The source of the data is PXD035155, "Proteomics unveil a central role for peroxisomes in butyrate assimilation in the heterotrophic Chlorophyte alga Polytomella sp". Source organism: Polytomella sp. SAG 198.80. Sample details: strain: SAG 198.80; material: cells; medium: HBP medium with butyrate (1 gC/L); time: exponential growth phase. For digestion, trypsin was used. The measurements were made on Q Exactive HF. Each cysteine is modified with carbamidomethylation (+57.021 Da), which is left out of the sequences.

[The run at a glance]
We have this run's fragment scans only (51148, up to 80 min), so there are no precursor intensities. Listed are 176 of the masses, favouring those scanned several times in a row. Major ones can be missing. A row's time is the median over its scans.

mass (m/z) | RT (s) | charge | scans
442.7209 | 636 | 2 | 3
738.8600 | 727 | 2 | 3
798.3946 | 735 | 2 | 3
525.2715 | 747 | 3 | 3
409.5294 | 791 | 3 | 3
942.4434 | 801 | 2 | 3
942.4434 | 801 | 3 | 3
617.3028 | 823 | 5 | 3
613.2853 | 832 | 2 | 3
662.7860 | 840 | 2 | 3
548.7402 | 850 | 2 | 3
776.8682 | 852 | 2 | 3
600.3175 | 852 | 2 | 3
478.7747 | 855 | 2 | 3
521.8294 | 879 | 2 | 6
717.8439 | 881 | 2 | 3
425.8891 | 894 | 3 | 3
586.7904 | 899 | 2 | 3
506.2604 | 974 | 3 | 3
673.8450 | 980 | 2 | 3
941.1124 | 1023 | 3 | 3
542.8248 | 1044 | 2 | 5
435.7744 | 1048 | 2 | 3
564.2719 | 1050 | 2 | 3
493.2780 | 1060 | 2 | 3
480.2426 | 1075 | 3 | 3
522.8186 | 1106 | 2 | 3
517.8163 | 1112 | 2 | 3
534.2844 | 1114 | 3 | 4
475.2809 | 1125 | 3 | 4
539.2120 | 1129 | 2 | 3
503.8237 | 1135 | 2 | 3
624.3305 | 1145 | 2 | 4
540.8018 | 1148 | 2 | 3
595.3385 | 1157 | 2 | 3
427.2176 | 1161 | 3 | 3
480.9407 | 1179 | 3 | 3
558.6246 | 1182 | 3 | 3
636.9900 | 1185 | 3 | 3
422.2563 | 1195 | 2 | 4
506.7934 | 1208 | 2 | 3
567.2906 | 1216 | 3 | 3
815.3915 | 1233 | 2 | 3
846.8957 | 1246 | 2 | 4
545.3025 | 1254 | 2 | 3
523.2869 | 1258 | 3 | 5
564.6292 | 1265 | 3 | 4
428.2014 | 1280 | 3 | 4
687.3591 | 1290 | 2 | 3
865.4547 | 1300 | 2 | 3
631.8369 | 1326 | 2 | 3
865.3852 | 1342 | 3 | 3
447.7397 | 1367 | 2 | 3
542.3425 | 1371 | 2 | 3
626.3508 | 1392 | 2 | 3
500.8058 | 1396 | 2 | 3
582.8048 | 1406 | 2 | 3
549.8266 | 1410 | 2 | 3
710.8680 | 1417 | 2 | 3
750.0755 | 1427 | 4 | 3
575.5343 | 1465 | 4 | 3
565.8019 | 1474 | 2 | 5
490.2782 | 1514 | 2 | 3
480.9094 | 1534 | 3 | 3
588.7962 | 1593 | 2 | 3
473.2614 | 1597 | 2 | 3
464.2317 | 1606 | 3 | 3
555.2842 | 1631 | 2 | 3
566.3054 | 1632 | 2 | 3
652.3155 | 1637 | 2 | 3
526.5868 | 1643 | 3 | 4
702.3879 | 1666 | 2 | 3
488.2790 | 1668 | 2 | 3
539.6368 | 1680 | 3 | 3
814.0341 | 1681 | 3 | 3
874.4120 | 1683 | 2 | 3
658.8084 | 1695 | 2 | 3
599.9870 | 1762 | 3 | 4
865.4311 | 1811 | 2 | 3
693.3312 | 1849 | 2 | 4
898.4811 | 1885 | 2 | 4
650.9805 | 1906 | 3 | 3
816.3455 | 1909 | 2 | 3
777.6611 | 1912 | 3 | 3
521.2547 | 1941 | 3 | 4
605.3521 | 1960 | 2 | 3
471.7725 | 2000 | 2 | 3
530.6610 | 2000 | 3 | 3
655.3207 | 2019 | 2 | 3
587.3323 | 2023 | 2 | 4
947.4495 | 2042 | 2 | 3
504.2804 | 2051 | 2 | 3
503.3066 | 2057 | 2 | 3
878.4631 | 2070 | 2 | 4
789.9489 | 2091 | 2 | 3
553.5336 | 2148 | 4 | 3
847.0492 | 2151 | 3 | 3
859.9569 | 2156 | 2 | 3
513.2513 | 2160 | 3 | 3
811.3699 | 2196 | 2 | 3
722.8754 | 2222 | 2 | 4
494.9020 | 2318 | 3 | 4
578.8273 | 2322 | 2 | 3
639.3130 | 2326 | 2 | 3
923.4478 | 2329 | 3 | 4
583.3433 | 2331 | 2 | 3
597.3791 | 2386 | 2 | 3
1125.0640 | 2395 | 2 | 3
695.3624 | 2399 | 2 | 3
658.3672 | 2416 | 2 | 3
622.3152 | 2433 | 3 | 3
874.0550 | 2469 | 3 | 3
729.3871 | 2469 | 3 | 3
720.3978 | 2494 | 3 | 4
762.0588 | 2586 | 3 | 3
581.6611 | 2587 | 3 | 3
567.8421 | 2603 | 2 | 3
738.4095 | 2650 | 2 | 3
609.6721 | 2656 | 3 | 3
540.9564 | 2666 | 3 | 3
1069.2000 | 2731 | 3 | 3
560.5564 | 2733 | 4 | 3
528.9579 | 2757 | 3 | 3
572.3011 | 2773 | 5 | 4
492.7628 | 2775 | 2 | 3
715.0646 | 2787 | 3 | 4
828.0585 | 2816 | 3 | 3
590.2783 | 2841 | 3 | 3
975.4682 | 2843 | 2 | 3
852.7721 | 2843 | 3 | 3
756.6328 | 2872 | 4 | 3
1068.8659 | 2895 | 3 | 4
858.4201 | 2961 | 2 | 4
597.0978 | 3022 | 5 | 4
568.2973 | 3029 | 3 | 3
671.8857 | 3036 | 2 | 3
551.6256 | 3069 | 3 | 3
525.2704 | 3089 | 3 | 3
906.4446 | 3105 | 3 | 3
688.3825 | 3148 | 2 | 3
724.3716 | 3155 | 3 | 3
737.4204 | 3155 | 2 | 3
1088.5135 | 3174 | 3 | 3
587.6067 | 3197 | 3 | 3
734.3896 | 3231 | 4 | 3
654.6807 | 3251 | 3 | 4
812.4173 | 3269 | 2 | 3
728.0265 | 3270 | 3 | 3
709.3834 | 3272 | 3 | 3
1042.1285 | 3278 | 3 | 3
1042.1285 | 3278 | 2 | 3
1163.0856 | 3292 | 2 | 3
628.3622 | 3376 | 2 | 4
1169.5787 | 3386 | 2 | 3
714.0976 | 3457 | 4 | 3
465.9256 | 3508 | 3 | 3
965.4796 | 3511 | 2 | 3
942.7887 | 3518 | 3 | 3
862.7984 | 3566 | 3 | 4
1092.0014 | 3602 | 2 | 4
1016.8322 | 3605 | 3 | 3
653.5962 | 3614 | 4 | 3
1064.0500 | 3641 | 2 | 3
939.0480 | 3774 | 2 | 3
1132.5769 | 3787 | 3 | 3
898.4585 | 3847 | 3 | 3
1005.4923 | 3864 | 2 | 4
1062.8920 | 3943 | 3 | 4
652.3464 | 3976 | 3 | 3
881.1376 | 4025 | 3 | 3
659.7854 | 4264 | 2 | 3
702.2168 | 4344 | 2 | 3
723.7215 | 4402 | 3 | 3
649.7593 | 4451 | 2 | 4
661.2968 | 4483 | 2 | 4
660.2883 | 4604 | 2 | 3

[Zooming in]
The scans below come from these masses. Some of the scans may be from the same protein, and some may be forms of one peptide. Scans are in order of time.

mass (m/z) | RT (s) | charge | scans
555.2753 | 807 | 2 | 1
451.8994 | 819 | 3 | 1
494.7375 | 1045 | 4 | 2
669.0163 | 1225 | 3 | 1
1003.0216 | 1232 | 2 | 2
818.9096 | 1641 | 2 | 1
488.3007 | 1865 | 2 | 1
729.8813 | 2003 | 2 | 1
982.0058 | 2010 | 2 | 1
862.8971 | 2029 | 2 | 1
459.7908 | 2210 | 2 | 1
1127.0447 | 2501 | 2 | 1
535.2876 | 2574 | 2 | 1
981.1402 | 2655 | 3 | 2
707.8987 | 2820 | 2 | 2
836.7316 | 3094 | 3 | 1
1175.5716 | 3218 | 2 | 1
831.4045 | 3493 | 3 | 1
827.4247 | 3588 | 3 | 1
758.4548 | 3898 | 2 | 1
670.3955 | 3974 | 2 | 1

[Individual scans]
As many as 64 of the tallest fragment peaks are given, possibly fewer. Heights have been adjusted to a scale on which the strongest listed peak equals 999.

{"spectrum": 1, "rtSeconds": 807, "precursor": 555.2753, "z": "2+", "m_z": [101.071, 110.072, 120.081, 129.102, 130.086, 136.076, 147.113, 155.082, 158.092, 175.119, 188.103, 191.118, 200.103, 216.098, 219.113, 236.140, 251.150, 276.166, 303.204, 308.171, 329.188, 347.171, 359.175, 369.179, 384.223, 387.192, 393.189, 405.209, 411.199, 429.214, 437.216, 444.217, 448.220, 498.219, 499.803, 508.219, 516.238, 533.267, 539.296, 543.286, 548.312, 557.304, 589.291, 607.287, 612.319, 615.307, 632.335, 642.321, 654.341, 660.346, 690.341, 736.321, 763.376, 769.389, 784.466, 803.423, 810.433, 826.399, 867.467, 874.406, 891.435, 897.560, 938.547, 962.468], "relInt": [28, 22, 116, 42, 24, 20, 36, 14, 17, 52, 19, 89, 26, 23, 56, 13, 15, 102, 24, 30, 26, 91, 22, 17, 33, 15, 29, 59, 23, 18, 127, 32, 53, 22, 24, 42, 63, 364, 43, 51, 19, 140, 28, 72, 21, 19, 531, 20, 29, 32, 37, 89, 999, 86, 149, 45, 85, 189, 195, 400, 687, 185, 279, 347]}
Top candidate: FAQMVQETR
Conf.: near certain
Source protein: Peptidase M16C associated domain-containing protein (PPAR00522_LOCUS9137, A0A7S0UV25, Polytomella parva)
Annotation:
101.071 imm. Q
120.081 imm. F
158.092 y1-NH3
175.119 y1
191.118 a2
200.103 int AQ
219.113 b2
276.166 y2
347.171 b3
359.175 int QMV
405.209 y3
437.216 y7-H2O++
516.238 y4-NH3
533.267 y4
615.307 y5-NH3
632.335 y5
763.376 y6
874.406 y7-NH3
891.435 y7
962.468 y8

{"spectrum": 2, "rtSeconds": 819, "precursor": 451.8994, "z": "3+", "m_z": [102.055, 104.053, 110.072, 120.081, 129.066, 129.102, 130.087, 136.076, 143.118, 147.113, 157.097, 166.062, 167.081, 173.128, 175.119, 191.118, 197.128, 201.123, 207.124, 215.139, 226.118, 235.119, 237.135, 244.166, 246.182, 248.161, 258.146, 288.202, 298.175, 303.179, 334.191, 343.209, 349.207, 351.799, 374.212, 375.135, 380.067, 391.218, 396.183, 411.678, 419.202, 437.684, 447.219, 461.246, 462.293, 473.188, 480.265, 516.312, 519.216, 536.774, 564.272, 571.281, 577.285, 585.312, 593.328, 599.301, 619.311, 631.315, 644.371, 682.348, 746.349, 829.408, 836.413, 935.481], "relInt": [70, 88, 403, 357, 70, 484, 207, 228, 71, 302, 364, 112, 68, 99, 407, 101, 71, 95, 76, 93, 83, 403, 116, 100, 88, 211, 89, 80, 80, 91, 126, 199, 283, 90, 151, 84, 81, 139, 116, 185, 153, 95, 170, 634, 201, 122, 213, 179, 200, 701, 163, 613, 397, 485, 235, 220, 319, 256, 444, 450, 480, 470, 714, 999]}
Top candidate: SPPHVNEMLTTK
Conf.: near certain
Source protein: EF-hand domain-containing protein (PPAR00522_LOCUS18351, A0A7S0YM00, Polytomella parva)
Annotation:
102.055 imm. E
104.053 imm. M
110.072 imm. H
129.102 y1-H2O
130.087 y1-NH3
147.113 y1
157.097 a2
167.081 b2-H2O
248.161 y2
349.207 y3
375.135 int NEM
419.202 b4
462.293 y4
536.774 y9++
585.312 y10++
593.328 y5
836.413 y7
935.481 y8

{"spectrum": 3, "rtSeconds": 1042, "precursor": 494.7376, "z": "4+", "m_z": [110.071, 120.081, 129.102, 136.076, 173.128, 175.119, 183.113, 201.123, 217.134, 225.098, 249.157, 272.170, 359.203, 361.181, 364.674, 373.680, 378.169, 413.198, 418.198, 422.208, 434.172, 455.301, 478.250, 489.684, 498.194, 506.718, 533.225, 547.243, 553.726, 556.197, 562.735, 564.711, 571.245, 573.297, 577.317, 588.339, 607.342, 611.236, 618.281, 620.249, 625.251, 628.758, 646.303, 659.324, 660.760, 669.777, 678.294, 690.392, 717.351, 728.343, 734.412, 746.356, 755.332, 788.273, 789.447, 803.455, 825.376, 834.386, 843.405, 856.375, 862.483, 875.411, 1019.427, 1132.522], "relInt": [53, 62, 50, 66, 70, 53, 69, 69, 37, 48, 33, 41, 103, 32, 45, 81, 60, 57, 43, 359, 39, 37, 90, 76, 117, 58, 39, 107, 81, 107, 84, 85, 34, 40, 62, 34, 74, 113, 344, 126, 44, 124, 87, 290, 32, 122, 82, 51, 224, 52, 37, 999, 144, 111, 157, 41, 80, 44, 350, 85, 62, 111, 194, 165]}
Top candidate: TGGLGFSHSLYTHAEEGGR
Conf.: very likely
Source protein: Peptidase M16C associated domain-containing protein (PPAR00522_LOCUS9137, A0A7S0UV25, Polytomella parva)
Annotation:
110.071 imm. H
120.081 imm. F
136.076 imm. Y
175.119 y1
378.169 y7++
418.198 y4
547.243 y5
618.281 y6
755.332 y7
856.375 y8
1019.427 y9
1132.522 y10

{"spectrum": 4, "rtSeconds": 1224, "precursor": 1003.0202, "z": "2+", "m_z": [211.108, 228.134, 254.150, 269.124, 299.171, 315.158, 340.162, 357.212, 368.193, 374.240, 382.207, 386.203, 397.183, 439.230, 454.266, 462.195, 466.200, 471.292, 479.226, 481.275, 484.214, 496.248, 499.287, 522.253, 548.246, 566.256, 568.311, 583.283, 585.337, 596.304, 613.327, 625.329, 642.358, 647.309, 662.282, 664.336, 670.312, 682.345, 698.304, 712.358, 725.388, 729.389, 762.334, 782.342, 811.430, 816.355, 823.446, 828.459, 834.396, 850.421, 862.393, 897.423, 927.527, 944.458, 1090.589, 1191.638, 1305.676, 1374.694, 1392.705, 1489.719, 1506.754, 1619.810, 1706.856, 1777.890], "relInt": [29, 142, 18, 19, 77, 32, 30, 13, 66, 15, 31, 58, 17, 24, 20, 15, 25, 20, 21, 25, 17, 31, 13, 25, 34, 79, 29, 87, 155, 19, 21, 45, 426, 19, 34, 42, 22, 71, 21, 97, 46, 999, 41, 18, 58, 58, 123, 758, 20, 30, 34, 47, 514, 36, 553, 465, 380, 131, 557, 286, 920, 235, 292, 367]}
Top candidate: VQASLNSNTYVVSGPNQVK
Conf.: near certain
Source protein: Nascent polypeptide-associated complex subunit beta (PPAR00522_LOCUS12989, A0A6U0WIK2, Polytomella parva)
Annotation:
211.108 b2-NH3
228.134 b2
269.124 int GPN
299.171 b3
340.162 int PNQ
357.212 y3-NH3
368.193 b4-H2O
374.240 y3
386.203 b4
397.183 int GPNQ
439.230 int PNQV
471.292 a5
481.275 b5-H2O
499.287 b5
568.311 y5-NH3
585.337 y5
596.304 b6-NH3
613.327 b6
625.329 y6-NH3
642.358 y6
682.345 b7-H2O
712.358 y7-NH3
729.389 y7
811.430 y8-NH3
828.459 y8
927.527 y9
1090.589 y10
1191.638 y11
1305.676 y12
1374.694 y13-H2O
1392.705 y13
1489.719 y14-NH3
1506.754 y14
1706.856 y16

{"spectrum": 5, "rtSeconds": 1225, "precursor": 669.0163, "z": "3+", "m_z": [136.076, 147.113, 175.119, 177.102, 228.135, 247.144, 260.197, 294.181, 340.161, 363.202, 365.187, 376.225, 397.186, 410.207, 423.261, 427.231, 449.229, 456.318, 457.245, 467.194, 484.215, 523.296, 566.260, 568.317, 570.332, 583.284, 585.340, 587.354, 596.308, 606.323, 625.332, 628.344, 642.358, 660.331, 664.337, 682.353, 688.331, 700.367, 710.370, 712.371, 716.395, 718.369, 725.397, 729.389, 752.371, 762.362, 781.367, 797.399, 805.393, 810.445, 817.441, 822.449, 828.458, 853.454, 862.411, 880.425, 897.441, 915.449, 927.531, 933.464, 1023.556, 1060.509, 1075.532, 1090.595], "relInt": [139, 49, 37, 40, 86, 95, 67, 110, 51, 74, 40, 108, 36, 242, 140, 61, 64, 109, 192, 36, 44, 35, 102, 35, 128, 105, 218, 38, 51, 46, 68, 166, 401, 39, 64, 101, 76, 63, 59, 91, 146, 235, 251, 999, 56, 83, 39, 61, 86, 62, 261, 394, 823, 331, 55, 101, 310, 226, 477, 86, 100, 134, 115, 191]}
Same neutral mass as scan 4, in a different charge state and at about the same time. Shared peaks include that scan's b2, y5, y6, y7, y8, y9 and y10.
Top candidate: VQASLNSNTYVVSGPNQVK
Conf.: near certain
Source protein: Nascent polypeptide-associated complex subunit beta (PPAR00522_LOCUS12989, A0A6U0WIK2, Polytomella parva)
Annotation:
136.076 imm. Y
147.113 y1
228.135 b2
340.161 int PNQ
397.186 int GPNQ
568.317 y5-NH3
585.340 y5
596.308 b6-NH3
625.332 y6-NH3
642.358 y6
682.353 b7-H2O
700.367 b7
712.371 y7-NH3
729.389 y7
810.445 y8-H2O
828.458 y8
897.441 b9-H2O
915.449 b9
927.531 y9
1060.509 b10-H2O
1090.595 y10

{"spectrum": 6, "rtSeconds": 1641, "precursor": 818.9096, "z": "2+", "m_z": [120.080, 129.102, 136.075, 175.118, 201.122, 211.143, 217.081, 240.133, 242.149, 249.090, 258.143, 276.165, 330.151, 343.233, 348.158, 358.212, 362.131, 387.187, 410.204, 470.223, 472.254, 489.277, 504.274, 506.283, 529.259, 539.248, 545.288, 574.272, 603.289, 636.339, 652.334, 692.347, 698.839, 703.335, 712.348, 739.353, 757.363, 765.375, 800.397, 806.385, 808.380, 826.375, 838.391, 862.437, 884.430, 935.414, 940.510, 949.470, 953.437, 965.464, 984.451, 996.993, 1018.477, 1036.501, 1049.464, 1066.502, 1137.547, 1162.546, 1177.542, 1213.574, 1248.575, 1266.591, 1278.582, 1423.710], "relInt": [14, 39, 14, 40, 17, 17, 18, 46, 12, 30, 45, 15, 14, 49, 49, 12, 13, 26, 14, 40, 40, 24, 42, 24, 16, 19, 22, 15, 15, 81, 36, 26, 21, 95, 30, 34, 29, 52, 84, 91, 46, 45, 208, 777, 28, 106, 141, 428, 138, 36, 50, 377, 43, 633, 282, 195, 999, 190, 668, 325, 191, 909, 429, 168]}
Top candidate: LSGLETSSPEFNVTR
Conf.: near certain
Source protein: endopeptidase La (PPAR00522_LOCUS12448, A0A7S0YLC6, Polytomella parva)
Annotation:
120.080 imm. F
175.118 y1
201.122 b2
240.133 b3-H2O
258.143 b3
276.165 y2
387.187 int SGLE
472.254 y4-NH3
489.277 y4
636.339 y5
757.363 b8-H2O
862.437 y7
949.470 y8
1036.501 y9
1137.547 y10
1248.575 y11-H2O
1266.591 y11

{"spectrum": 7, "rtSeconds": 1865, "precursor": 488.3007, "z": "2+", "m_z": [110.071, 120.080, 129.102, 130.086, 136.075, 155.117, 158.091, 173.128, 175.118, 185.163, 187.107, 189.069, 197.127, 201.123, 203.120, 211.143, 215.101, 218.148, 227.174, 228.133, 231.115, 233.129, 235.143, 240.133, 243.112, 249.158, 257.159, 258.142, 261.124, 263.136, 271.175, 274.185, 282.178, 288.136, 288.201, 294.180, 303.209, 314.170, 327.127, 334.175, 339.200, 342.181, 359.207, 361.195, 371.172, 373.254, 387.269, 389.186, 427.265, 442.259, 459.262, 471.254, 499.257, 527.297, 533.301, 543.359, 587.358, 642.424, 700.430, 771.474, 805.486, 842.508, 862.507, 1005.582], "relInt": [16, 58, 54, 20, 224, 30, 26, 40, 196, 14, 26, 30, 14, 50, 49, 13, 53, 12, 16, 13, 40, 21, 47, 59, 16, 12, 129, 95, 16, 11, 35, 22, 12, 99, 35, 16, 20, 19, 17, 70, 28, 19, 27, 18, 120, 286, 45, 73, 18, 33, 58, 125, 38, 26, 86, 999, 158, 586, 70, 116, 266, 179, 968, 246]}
Top candidate: LGYVGVVLR
Conf.: near certain
Source protein: Dynamin-type G domain-containing protein (PPAR00522_LOCUS8377, A0A7S0UXT3, Polytomella parva)
Annotation:
136.075 imm. Y
158.091 y1-NH3
175.118 y1
235.143 int YV-CO
263.136 int YV
271.175 y2-NH3
288.201 y2
334.175 b3
387.269 y3
543.359 y5
642.424 y6
805.486 y7
862.507 y8

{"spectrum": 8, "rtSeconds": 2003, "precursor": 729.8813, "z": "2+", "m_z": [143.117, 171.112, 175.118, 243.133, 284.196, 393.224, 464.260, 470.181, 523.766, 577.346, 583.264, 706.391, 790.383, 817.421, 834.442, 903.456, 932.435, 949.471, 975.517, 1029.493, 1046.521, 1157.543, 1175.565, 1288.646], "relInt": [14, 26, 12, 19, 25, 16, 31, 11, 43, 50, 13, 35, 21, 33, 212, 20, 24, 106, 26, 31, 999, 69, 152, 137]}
Top candidate: AVLEPDQELAFAR
Conf.: near certain
Source protein: Peptidase M16C associated domain-containing protein (PPAR00522_LOCUS9137, A0A7S0UV25, Polytomella parva)
Annotation:
143.117 a2
171.112 b2
175.118 y1
243.133 int LE
284.196 b3
393.224 y3
464.260 y4
523.766 y9++
577.346 y5
706.391 y6
817.421 y7-NH3
834.442 y7
932.435 y8-NH3
949.471 y8
1029.493 y9-NH3
1046.521 y9
1175.565 y10
1288.646 y11

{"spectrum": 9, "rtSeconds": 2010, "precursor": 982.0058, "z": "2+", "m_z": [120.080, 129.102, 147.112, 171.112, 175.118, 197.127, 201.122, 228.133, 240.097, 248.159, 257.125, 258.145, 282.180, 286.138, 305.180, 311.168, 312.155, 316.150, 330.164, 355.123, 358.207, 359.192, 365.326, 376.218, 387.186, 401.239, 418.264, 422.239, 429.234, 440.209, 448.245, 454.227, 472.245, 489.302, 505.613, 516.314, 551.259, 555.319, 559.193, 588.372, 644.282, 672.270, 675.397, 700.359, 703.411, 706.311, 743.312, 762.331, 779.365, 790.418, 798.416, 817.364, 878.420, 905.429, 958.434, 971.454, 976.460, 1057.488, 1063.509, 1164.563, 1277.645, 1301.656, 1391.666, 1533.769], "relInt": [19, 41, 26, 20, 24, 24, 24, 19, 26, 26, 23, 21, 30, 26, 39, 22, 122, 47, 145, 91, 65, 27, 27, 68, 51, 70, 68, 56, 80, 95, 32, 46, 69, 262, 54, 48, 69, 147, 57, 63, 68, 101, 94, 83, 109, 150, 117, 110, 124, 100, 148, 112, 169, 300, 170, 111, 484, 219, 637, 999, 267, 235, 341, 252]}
Top candidate: LTDVAANLTSADDSVLQTK via the M+1 peak
Conf.: near certain
Source protein: endopeptidase La (PPAR00522_LOCUS12448, A0A7S0YLC6, Polytomella parva)
Annotation:
129.102 y1-H2O
147.112 y1
171.112 int VA
197.127 b2-H2O
228.133 int NL
248.159 y2
257.125 int AAN
286.138 int DVA
312.155 b3-H2O
316.150 int TDV
330.164 b3
358.207 y3-H2O
359.192 y3-NH3
376.218 y3
387.186 int TDVA
401.239 a4
429.234 b4
489.302 y4
588.372 y5
675.397 y6
790.418 y7
798.416 b8
1063.509 y10
1164.563 y11
1277.645 y12
1391.666 y13
1533.769 y15

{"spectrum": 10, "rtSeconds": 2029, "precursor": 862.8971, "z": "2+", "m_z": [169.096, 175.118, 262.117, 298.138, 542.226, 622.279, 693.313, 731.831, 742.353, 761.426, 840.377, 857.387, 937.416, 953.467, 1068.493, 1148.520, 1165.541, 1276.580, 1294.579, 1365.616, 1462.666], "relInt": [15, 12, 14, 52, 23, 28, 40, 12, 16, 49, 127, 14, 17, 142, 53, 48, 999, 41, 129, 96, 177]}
Top candidate: unassigned

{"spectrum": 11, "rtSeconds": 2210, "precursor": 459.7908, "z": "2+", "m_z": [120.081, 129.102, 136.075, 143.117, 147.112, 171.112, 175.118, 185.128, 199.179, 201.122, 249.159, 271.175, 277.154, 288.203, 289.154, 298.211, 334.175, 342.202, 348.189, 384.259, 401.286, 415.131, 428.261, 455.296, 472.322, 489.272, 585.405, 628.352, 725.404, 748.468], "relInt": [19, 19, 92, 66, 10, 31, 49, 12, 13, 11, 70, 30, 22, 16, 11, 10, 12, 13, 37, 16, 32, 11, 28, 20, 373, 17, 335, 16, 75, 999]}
Top candidate: AVYIALLR
Conf.: near certain
Source protein: DNA polymerase phi subunit (PPAR00522_LOCUS9923, A0A7S0UW32, Polytomella parva)
Annotation:
136.075 imm. Y
143.117 a2
171.112 b2
175.118 y1
185.128 int IA
249.159 int YI-CO
271.175 y2-NH3
277.154 int YI
288.203 y2
298.211 int IAL
334.175 b3
348.189 int YIA
384.259 y3-NH3
401.286 y3
455.296 y4-NH3
472.322 y4
585.405 y5
748.468 y6

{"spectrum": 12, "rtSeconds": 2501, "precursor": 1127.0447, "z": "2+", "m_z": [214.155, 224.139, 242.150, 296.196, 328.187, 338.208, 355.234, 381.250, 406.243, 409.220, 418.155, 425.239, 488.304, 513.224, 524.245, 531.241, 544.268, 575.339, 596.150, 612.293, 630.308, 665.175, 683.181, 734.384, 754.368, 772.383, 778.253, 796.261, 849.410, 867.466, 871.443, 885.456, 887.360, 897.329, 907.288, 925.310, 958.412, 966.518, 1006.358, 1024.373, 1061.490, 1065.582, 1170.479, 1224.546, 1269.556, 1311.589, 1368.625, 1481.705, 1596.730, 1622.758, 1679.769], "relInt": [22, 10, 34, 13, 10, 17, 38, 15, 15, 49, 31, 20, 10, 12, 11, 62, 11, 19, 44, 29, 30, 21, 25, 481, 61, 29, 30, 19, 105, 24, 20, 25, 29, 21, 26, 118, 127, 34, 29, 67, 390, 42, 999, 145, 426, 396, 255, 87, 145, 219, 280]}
Top candidate: LSIEQ[+0.9840]GPTLSYPDDPIDAYR via the M+2 peak
Conf.: likely
Could also be: LSIEQGPTLSYPDDPIDAYR via the M+3 peak (long shot)
The 1 Da shift has two readings: isotope or deamidation.
Source protein: EF-hand domain-containing protein (PPAR00522_LOCUS18351, A0A7S0YM00, Polytomella parva)
Annotation, assuming the first:
296.196 b3-H2O
409.220 y3
425.239 b4-H2O
524.245 y4
612.293 b6-NH3
734.384 y6
754.368 y13-H2O++
849.410 y7
1061.490 y9
1224.546 y10
1311.589 y11
1596.730 b15-H2O
1622.758 y14
1679.769 y15

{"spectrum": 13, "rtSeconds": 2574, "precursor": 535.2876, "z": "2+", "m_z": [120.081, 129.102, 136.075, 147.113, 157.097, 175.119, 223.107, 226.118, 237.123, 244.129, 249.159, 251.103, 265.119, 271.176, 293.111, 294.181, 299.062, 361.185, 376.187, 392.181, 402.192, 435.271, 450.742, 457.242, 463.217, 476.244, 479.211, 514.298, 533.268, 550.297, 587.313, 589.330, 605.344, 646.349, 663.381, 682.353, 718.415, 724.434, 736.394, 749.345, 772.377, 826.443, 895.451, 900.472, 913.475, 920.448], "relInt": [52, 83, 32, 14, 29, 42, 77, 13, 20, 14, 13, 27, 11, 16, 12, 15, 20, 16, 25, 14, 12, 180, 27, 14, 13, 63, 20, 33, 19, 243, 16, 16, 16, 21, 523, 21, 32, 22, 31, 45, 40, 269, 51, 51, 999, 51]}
Top candidate: GVSYLDFIR
Conf.: near certain
Source protein: Peptidase M16C associated domain-containing protein (PPAR00522_LOCUS9137, A0A7S0UV25, Polytomella parva)
Annotation:
120.081 imm. F
129.102 a2
136.075 imm. Y
157.097 b2
175.119 y1
223.107 int SY-CO
226.118 b3-H2O
244.129 b3
251.103 int SY
271.176 y2-NH3
376.187 int LDF
392.181 int YLD
435.271 y3
457.242 y7++
479.211 int SYLD
533.268 y4-NH3
550.297 y4
646.349 y5-NH3
663.381 y5
826.443 y6
895.451 b8
913.475 y7

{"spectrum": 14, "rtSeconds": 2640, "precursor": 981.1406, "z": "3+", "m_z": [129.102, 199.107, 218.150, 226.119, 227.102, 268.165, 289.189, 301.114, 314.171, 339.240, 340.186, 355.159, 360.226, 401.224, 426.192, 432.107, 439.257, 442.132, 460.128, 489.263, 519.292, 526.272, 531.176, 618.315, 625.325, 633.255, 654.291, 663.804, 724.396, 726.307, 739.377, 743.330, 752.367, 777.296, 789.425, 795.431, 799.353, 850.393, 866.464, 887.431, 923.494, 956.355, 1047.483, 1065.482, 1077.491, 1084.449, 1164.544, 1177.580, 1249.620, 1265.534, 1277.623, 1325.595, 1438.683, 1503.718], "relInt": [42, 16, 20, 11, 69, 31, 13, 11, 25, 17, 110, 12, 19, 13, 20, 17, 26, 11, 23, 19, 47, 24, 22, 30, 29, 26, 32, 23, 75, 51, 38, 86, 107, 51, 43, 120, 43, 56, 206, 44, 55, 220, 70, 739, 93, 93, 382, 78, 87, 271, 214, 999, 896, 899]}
Top candidate: AGIKPQEAAGGDDDIPELVGENFEEAAKA
Conf.: near certain
Source protein: Nascent polypeptide-associated complex subunit beta (PPAR00522_LOCUS12989, A0A6U0WIK2, Polytomella parva)
Annotation:
199.107 int PE-CO
218.150 y2
226.119 int PQ
227.102 int PE
289.189 y3
301.114 int GEN
339.240 int IKP
340.186 int IPE
355.159 int PQE
360.226 y4
439.257 int PELV
489.263 y5
618.315 y6
654.291 b14-H2O++
724.396 b7
752.367 y14++
795.431 b8
866.464 b9
923.494 b10
1047.483 y10-H2O
1065.482 y10
1164.544 y11
1277.623 y12
1325.595 b14
1438.683 b15
1503.718 y14

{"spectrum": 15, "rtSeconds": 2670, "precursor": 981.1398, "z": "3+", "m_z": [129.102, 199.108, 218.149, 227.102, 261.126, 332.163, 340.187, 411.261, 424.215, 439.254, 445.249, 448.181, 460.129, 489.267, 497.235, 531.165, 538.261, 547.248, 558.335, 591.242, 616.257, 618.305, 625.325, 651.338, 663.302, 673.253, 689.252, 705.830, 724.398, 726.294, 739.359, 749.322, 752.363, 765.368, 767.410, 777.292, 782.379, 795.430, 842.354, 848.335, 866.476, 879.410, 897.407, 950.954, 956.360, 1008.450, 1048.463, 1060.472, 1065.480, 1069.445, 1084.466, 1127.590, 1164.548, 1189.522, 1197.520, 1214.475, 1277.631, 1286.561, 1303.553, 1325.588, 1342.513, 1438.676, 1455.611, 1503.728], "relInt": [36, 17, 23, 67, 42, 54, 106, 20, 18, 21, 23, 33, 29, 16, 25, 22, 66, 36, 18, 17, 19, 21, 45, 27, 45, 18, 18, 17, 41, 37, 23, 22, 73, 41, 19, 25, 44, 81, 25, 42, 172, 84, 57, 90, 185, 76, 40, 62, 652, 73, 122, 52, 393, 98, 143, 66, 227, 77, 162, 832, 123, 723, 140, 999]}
Same precursor as scan 14. Shared peaks include that scan's y2, y5, y6, y10, y11, y12, y14 and y14++.
Top candidate: AGIKPQEAAGGDDDIPELVGENFEEAAKA
Conf.: near certain
Source protein: Nascent polypeptide-associated complex subunit beta (PPAR00522_LOCUS12989, A0A6U0WIK2, Polytomella parva)
Annotation:
199.108 int PE-CO
218.149 y2
227.102 int PE
340.187 int IPE
439.254 int PELV
448.181 int GENF
489.267 y5
497.235 int PQEAA
618.305 y6
663.302 b14++
724.398 b7
752.363 y14++
765.368 y7
795.430 b8
866.476 b9
879.410 y8
1008.450 y9
1048.463 y10-NH3
1065.480 y10
1164.548 y11
1277.631 y12
1325.588 b14
1438.676 b15
1503.728 y14
Apparently also in the isolation window: VDFNALNEYDMINNYK [z=2] - y3 424.215, y4 538.261, b5 547.248, y6 782.379, y7 897.407, y8 1060.472, y9 1189.522, y10 1303.553

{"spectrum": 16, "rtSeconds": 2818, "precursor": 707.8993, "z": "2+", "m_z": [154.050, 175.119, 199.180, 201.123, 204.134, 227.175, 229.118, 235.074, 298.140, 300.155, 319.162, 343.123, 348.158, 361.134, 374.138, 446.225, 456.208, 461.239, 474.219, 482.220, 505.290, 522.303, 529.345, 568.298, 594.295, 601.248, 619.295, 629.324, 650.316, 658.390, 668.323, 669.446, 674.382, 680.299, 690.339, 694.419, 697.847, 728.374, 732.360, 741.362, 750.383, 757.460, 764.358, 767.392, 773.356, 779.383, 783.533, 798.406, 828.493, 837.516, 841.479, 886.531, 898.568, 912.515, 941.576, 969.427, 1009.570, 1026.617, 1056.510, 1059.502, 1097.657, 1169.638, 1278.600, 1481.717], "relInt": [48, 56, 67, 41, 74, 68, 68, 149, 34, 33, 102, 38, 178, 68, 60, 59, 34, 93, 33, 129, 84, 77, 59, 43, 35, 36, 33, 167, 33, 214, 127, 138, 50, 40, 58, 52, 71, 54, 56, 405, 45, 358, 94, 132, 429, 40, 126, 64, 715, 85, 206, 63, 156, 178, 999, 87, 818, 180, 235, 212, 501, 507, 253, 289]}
Top candidate: SASDILAVELLQR
Conf.: near certain
Source protein: Phosphoenolpyruvate carboxylase (PPAR00522_LOCUS12890, A0A7S0V0R6, Polytomella parva)
Annotation:
175.119 y1
300.155 int AVE
343.123 b4-H2O
361.134 b4
446.225 a5
456.208 b5-H2O
474.219 b5
529.345 y4
658.390 y5
757.460 y6
828.493 y7
941.576 y8

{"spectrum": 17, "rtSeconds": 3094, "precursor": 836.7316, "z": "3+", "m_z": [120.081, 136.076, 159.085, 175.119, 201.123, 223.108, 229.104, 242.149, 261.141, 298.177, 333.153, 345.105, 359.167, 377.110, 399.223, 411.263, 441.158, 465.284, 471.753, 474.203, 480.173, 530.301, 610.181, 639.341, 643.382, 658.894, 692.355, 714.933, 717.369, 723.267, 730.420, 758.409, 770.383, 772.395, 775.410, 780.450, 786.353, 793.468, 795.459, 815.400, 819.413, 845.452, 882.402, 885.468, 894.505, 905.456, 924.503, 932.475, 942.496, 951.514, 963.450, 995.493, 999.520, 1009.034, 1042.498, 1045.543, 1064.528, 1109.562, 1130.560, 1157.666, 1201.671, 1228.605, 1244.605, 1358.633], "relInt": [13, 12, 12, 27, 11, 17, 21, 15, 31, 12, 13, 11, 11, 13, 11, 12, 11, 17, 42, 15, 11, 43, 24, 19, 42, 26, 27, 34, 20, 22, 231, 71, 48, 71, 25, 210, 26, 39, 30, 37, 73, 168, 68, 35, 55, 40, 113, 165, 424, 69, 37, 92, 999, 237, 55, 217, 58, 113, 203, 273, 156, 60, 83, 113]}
Top candidate: SYNDM[+15.9949]LPSILNNMGPDSLNQLR
Conf.: near certain
Source protein: Nascent polypeptide-associated complex subunit beta (PPAR00522_LOCUS12989, A0A6U0WIK2, Polytomella parva)
Annotation:
136.076 imm. Y
175.119 y1
201.123 int SI
223.108 a2
242.149 int QL
298.177 int LPS
377.110 int NDM[+15.9949]
471.753 y8++
480.173 b4
530.301 y4
610.181 b5-NH3
639.341 int PSILNN
643.382 y5
723.267 b6-NH3
730.420 y6
815.400 parent-CH4SO+++
845.452 y7
924.503 y8-H2O
932.475 y17-H2O++
942.496 y8
999.520 y9
1130.560 y10
1244.605 y11
1358.633 y12

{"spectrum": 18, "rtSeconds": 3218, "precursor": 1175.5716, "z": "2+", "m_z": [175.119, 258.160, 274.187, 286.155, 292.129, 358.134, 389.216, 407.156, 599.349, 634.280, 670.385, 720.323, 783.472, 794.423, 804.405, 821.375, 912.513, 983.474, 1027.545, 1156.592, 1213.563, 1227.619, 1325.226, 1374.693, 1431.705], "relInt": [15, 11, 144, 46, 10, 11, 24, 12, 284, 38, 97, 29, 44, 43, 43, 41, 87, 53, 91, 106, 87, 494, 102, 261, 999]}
Top candidate: VWYQDNLGFAEDELAPIDVR
Conf.: near certain
Source protein: EF-hand domain-containing protein (PPAR00522_LOCUS18351, A0A7S0YM00, Polytomella parva)
Annotation:
175.119 y1
258.160 a2
274.187 y2
286.155 b2
292.129 int YQ
358.134 int QDN
389.216 y3
407.156 int YQD
599.349 y5
670.385 y6
783.472 y7
912.513 y8
1027.545 y9
1156.592 y10
1227.619 y11
1374.693 y12
1431.705 y13

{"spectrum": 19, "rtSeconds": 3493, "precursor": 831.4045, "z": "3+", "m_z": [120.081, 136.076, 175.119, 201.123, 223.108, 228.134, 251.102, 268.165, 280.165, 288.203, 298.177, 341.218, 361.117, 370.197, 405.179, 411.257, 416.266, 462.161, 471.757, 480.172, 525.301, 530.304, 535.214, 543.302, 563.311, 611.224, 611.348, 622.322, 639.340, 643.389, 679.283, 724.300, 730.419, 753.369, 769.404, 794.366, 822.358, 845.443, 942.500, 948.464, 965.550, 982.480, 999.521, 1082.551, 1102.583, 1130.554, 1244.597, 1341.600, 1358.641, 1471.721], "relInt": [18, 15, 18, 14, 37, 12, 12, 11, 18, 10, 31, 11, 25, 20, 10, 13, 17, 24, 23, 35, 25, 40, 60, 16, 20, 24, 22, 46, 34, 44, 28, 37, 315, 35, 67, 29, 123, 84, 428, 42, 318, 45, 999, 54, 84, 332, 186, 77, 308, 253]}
Against scan 17, the neutral mass is about 15.98 Da lighter. Shared peaks include that scan's y6, y7, y8, y8++, y9, y10, y11 and y12.
Top candidate: SYNDMLPSILNNMGPDSLNQLR
Conf.: near certain
Source protein: Nascent polypeptide-associated complex subunit beta (PPAR00522_LOCUS12989, A0A6U0WIK2, Polytomella parva)
Annotation:
136.076 imm. Y
175.119 y1
201.123 int SI
223.108 a2
228.134 int LN
251.102 b2
280.165 int LPS-H2O
288.203 y2
298.177 int LPS
341.218 int ILN
361.117 int NDM
411.257 int LPSI
416.266 y3
462.161 b4-H2O
471.757 y8++
480.172 b4
525.301 int PSILN
530.304 y4
611.224 b5
643.389 y5
724.300 b6
730.419 y6
845.443 y7
942.500 y8
982.480 y9-NH3
999.521 y9
1130.554 y10
1244.597 y11
1341.600 y12-NH3
1358.641 y12
1471.721 y13

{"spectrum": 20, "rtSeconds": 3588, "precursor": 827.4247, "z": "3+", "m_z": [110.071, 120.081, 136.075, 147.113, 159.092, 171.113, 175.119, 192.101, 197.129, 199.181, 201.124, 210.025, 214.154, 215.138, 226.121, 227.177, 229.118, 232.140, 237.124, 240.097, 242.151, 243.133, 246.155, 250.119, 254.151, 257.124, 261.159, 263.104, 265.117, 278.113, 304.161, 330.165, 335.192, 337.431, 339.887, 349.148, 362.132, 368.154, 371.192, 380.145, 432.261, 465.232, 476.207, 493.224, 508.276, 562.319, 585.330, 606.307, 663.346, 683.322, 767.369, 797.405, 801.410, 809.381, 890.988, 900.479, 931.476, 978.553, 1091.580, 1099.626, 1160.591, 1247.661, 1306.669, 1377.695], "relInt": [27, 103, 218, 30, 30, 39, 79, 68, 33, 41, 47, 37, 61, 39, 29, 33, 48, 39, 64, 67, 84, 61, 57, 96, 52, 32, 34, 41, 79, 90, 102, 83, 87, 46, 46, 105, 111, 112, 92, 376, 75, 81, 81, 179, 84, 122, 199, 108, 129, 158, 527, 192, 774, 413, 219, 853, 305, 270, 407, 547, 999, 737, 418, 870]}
Top candidate: YTDLIEQQLESFIVSEHLTSK
Conf.: near certain
Source protein: Cilia- and flagella-associated protein 36 (PPAR00522_LOCUS13378, A0A7S0VAJ1, Polytomella parva)
Annotation:
110.071 imm. H
120.081 imm. F
136.075 imm. Y
147.113 y1
159.092 y3-H2O++
237.124 a2
265.117 b2
330.165 int TDL
335.192 y3
362.132 b3-H2O
371.192 int IEQ
380.145 b3
465.232 a4
493.224 b4
585.330 y5
606.307 b5
801.410 y7
900.479 y8
1247.661 y11

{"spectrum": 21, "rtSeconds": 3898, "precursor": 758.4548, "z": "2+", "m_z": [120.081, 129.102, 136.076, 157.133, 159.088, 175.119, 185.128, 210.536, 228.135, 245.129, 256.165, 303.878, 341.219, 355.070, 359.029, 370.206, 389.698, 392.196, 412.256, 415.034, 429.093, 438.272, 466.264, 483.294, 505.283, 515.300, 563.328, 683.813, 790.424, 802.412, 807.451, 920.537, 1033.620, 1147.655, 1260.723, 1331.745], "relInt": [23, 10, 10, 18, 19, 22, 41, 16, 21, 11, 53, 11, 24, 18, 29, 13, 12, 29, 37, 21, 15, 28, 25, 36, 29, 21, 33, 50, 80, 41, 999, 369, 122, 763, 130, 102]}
Top candidate: ALAINLLPFFLQR
Conf.: near certain
Source protein: Uncharacterized protein (PPAR00522_LOCUS22523, A0A7S0VR19, Polytomella parva)
Annotation:
120.081 imm. F
157.133 a2
175.119 y1
185.128 b2
228.135 int IN
245.129 int PF
256.165 b3
341.219 int INL
392.196 int PFF
412.256 int LAIN
438.272 int NLLP
466.264 b5-NH3
483.294 b5
505.283 int LPFF
563.328 y4
790.424 y6-NH3
807.451 y6
920.537 y7
1033.620 y8
1147.655 y9

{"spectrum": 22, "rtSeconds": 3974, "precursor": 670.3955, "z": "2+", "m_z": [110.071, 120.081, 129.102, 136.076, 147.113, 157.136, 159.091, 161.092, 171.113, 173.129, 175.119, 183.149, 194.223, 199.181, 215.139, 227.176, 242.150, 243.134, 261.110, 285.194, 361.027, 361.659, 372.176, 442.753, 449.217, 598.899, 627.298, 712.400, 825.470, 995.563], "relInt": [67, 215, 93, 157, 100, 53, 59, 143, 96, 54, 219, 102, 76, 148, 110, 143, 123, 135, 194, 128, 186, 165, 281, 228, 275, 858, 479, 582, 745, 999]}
Top candidate: IEELLNILGIAAA
Conf.: near certain
Source protein: EF-hand domain-containing protein (PPAR00522_LOCUS18351, A0A7S0YM00, Polytomella parva)
Annotation:
161.092 y2
171.113 int LG
199.181 int LL-CO
215.139 a2
227.176 int LL
242.150 int GIA
243.134 b2
372.176 b3
825.470 b7
995.563 b9

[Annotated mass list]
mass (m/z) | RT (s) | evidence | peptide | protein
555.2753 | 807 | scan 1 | FAQMVQETR | Peptidase M16C associated domain-containing protein (A0A7S0UV25)
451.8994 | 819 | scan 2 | SPPHVNEMLTTK | EF-hand domain-containing protein (A0A7S0YM00)
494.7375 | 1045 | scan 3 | TGGLGFSHSLYTHAEEGGR | Peptidase M16C associated domain-containing protein (A0A7S0UV25)
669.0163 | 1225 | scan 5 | VQASLNSNTYVVSGPNQVK | Nascent polypeptide-associated complex subunit beta (A0A6U0WIK2)
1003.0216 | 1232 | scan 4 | VQASLNSNTYVVSGPNQVK | Nascent polypeptide-associated complex subunit beta (A0A6U0WIK2)
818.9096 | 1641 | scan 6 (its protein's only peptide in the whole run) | LSGLETSSPEFNVTR | endopeptidase La (A0A7S0YLC6) (rests on one peptide)
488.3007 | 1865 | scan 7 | LGYVGVVLR | Dynamin-type G domain-containing protein (A0A7S0UXT3)
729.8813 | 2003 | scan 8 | AVLEPDQELAFAR | Peptidase M16C associated domain-containing protein (A0A7S0UV25)
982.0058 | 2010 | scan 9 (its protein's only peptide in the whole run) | LTDVAANLTSADDSVLQTK via the M+1 peak | endopeptidase La (A0A7S0YLC6) (rests on one peptide)
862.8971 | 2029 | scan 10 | unassigned | -
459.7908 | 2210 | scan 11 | AVYIALLR | DNA polymerase phi subunit (A0A7S0UW32)
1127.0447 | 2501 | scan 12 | LSIEQ[+0.9840]GPTLSYPDDPIDAYR via the M+2 peak (uncertain) | EF-hand domain-containing protein (A0A7S0YM00)
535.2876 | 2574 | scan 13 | GVSYLDFIR | Peptidase M16C associated domain-containing protein (A0A7S0UV25)
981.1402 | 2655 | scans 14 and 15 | AGIKPQEAAGGDDDIPELVGENFEEAAKA | Nascent polypeptide-associated complex subunit beta (A0A6U0WIK2)
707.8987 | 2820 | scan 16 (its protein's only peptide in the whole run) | SASDILAVELLQR | Phosphoenolpyruvate carboxylase (A0A7S0V0R6) (rests on one peptide)
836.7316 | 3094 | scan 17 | SYNDM[+15.9949]LPSILNNMGPDSLNQLR | Nascent polypeptide-associated complex subunit beta (A0A6U0WIK2)
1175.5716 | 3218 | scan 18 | VWYQDNLGFAEDELAPIDVR | EF-hand domain-containing protein (A0A7S0YM00)
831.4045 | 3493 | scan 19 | SYNDMLPSILNNMGPDSLNQLR | Nascent polypeptide-associated complex subunit beta (A0A6U0WIK2)
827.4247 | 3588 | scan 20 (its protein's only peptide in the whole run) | YTDLIEQQLESFIVSEHLTSK | Cilia- and flagella-associated protein 36 (A0A7S0VAJ1) (rests on one peptide)
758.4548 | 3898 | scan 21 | ALAINLLPFFLQR | Uncharacterized protein (A0A7S0VR19)
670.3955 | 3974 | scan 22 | IEELLNILGIAAA | EF-hand domain-containing protein (A0A7S0YM00)

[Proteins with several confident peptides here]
- Scans 1, 3, 8 and 13: 4 peptides of Peptidase M16C associated domain-containing protein (PPAR00522_LOCUS9137, A0A7S0UV25, Polytomella parva). These scans cover residues 27-39, 116-134, 172-180 and 215-223 of its 265 residues.
- Scans 2, 12, 18 and 22: 4 peptides of EF-hand domain-containing protein (PPAR00522_LOCUS18351, A0A7S0YM00, Polytomella parva). These scans cover residues 183-202, 325-336, 372-391 and 621-633 of its 633 residues.
- Scans 4, 5, 14, 15, 17 and 19: 3 peptides of Nascent polypeptide-associated complex subunit beta (PPAR00522_LOCUS12989, A0A6U0WIK2, Polytomella parva). These scans cover residues 73-113 and 122-150 of its 150 residues.
- Scans 6 and 9: 2 peptides of endopeptidase La (PPAR00522_LOCUS12448, A0A7S0YLC6, Polytomella parva). These scans cover residues 238-256 and 355-369 of its 869 residues.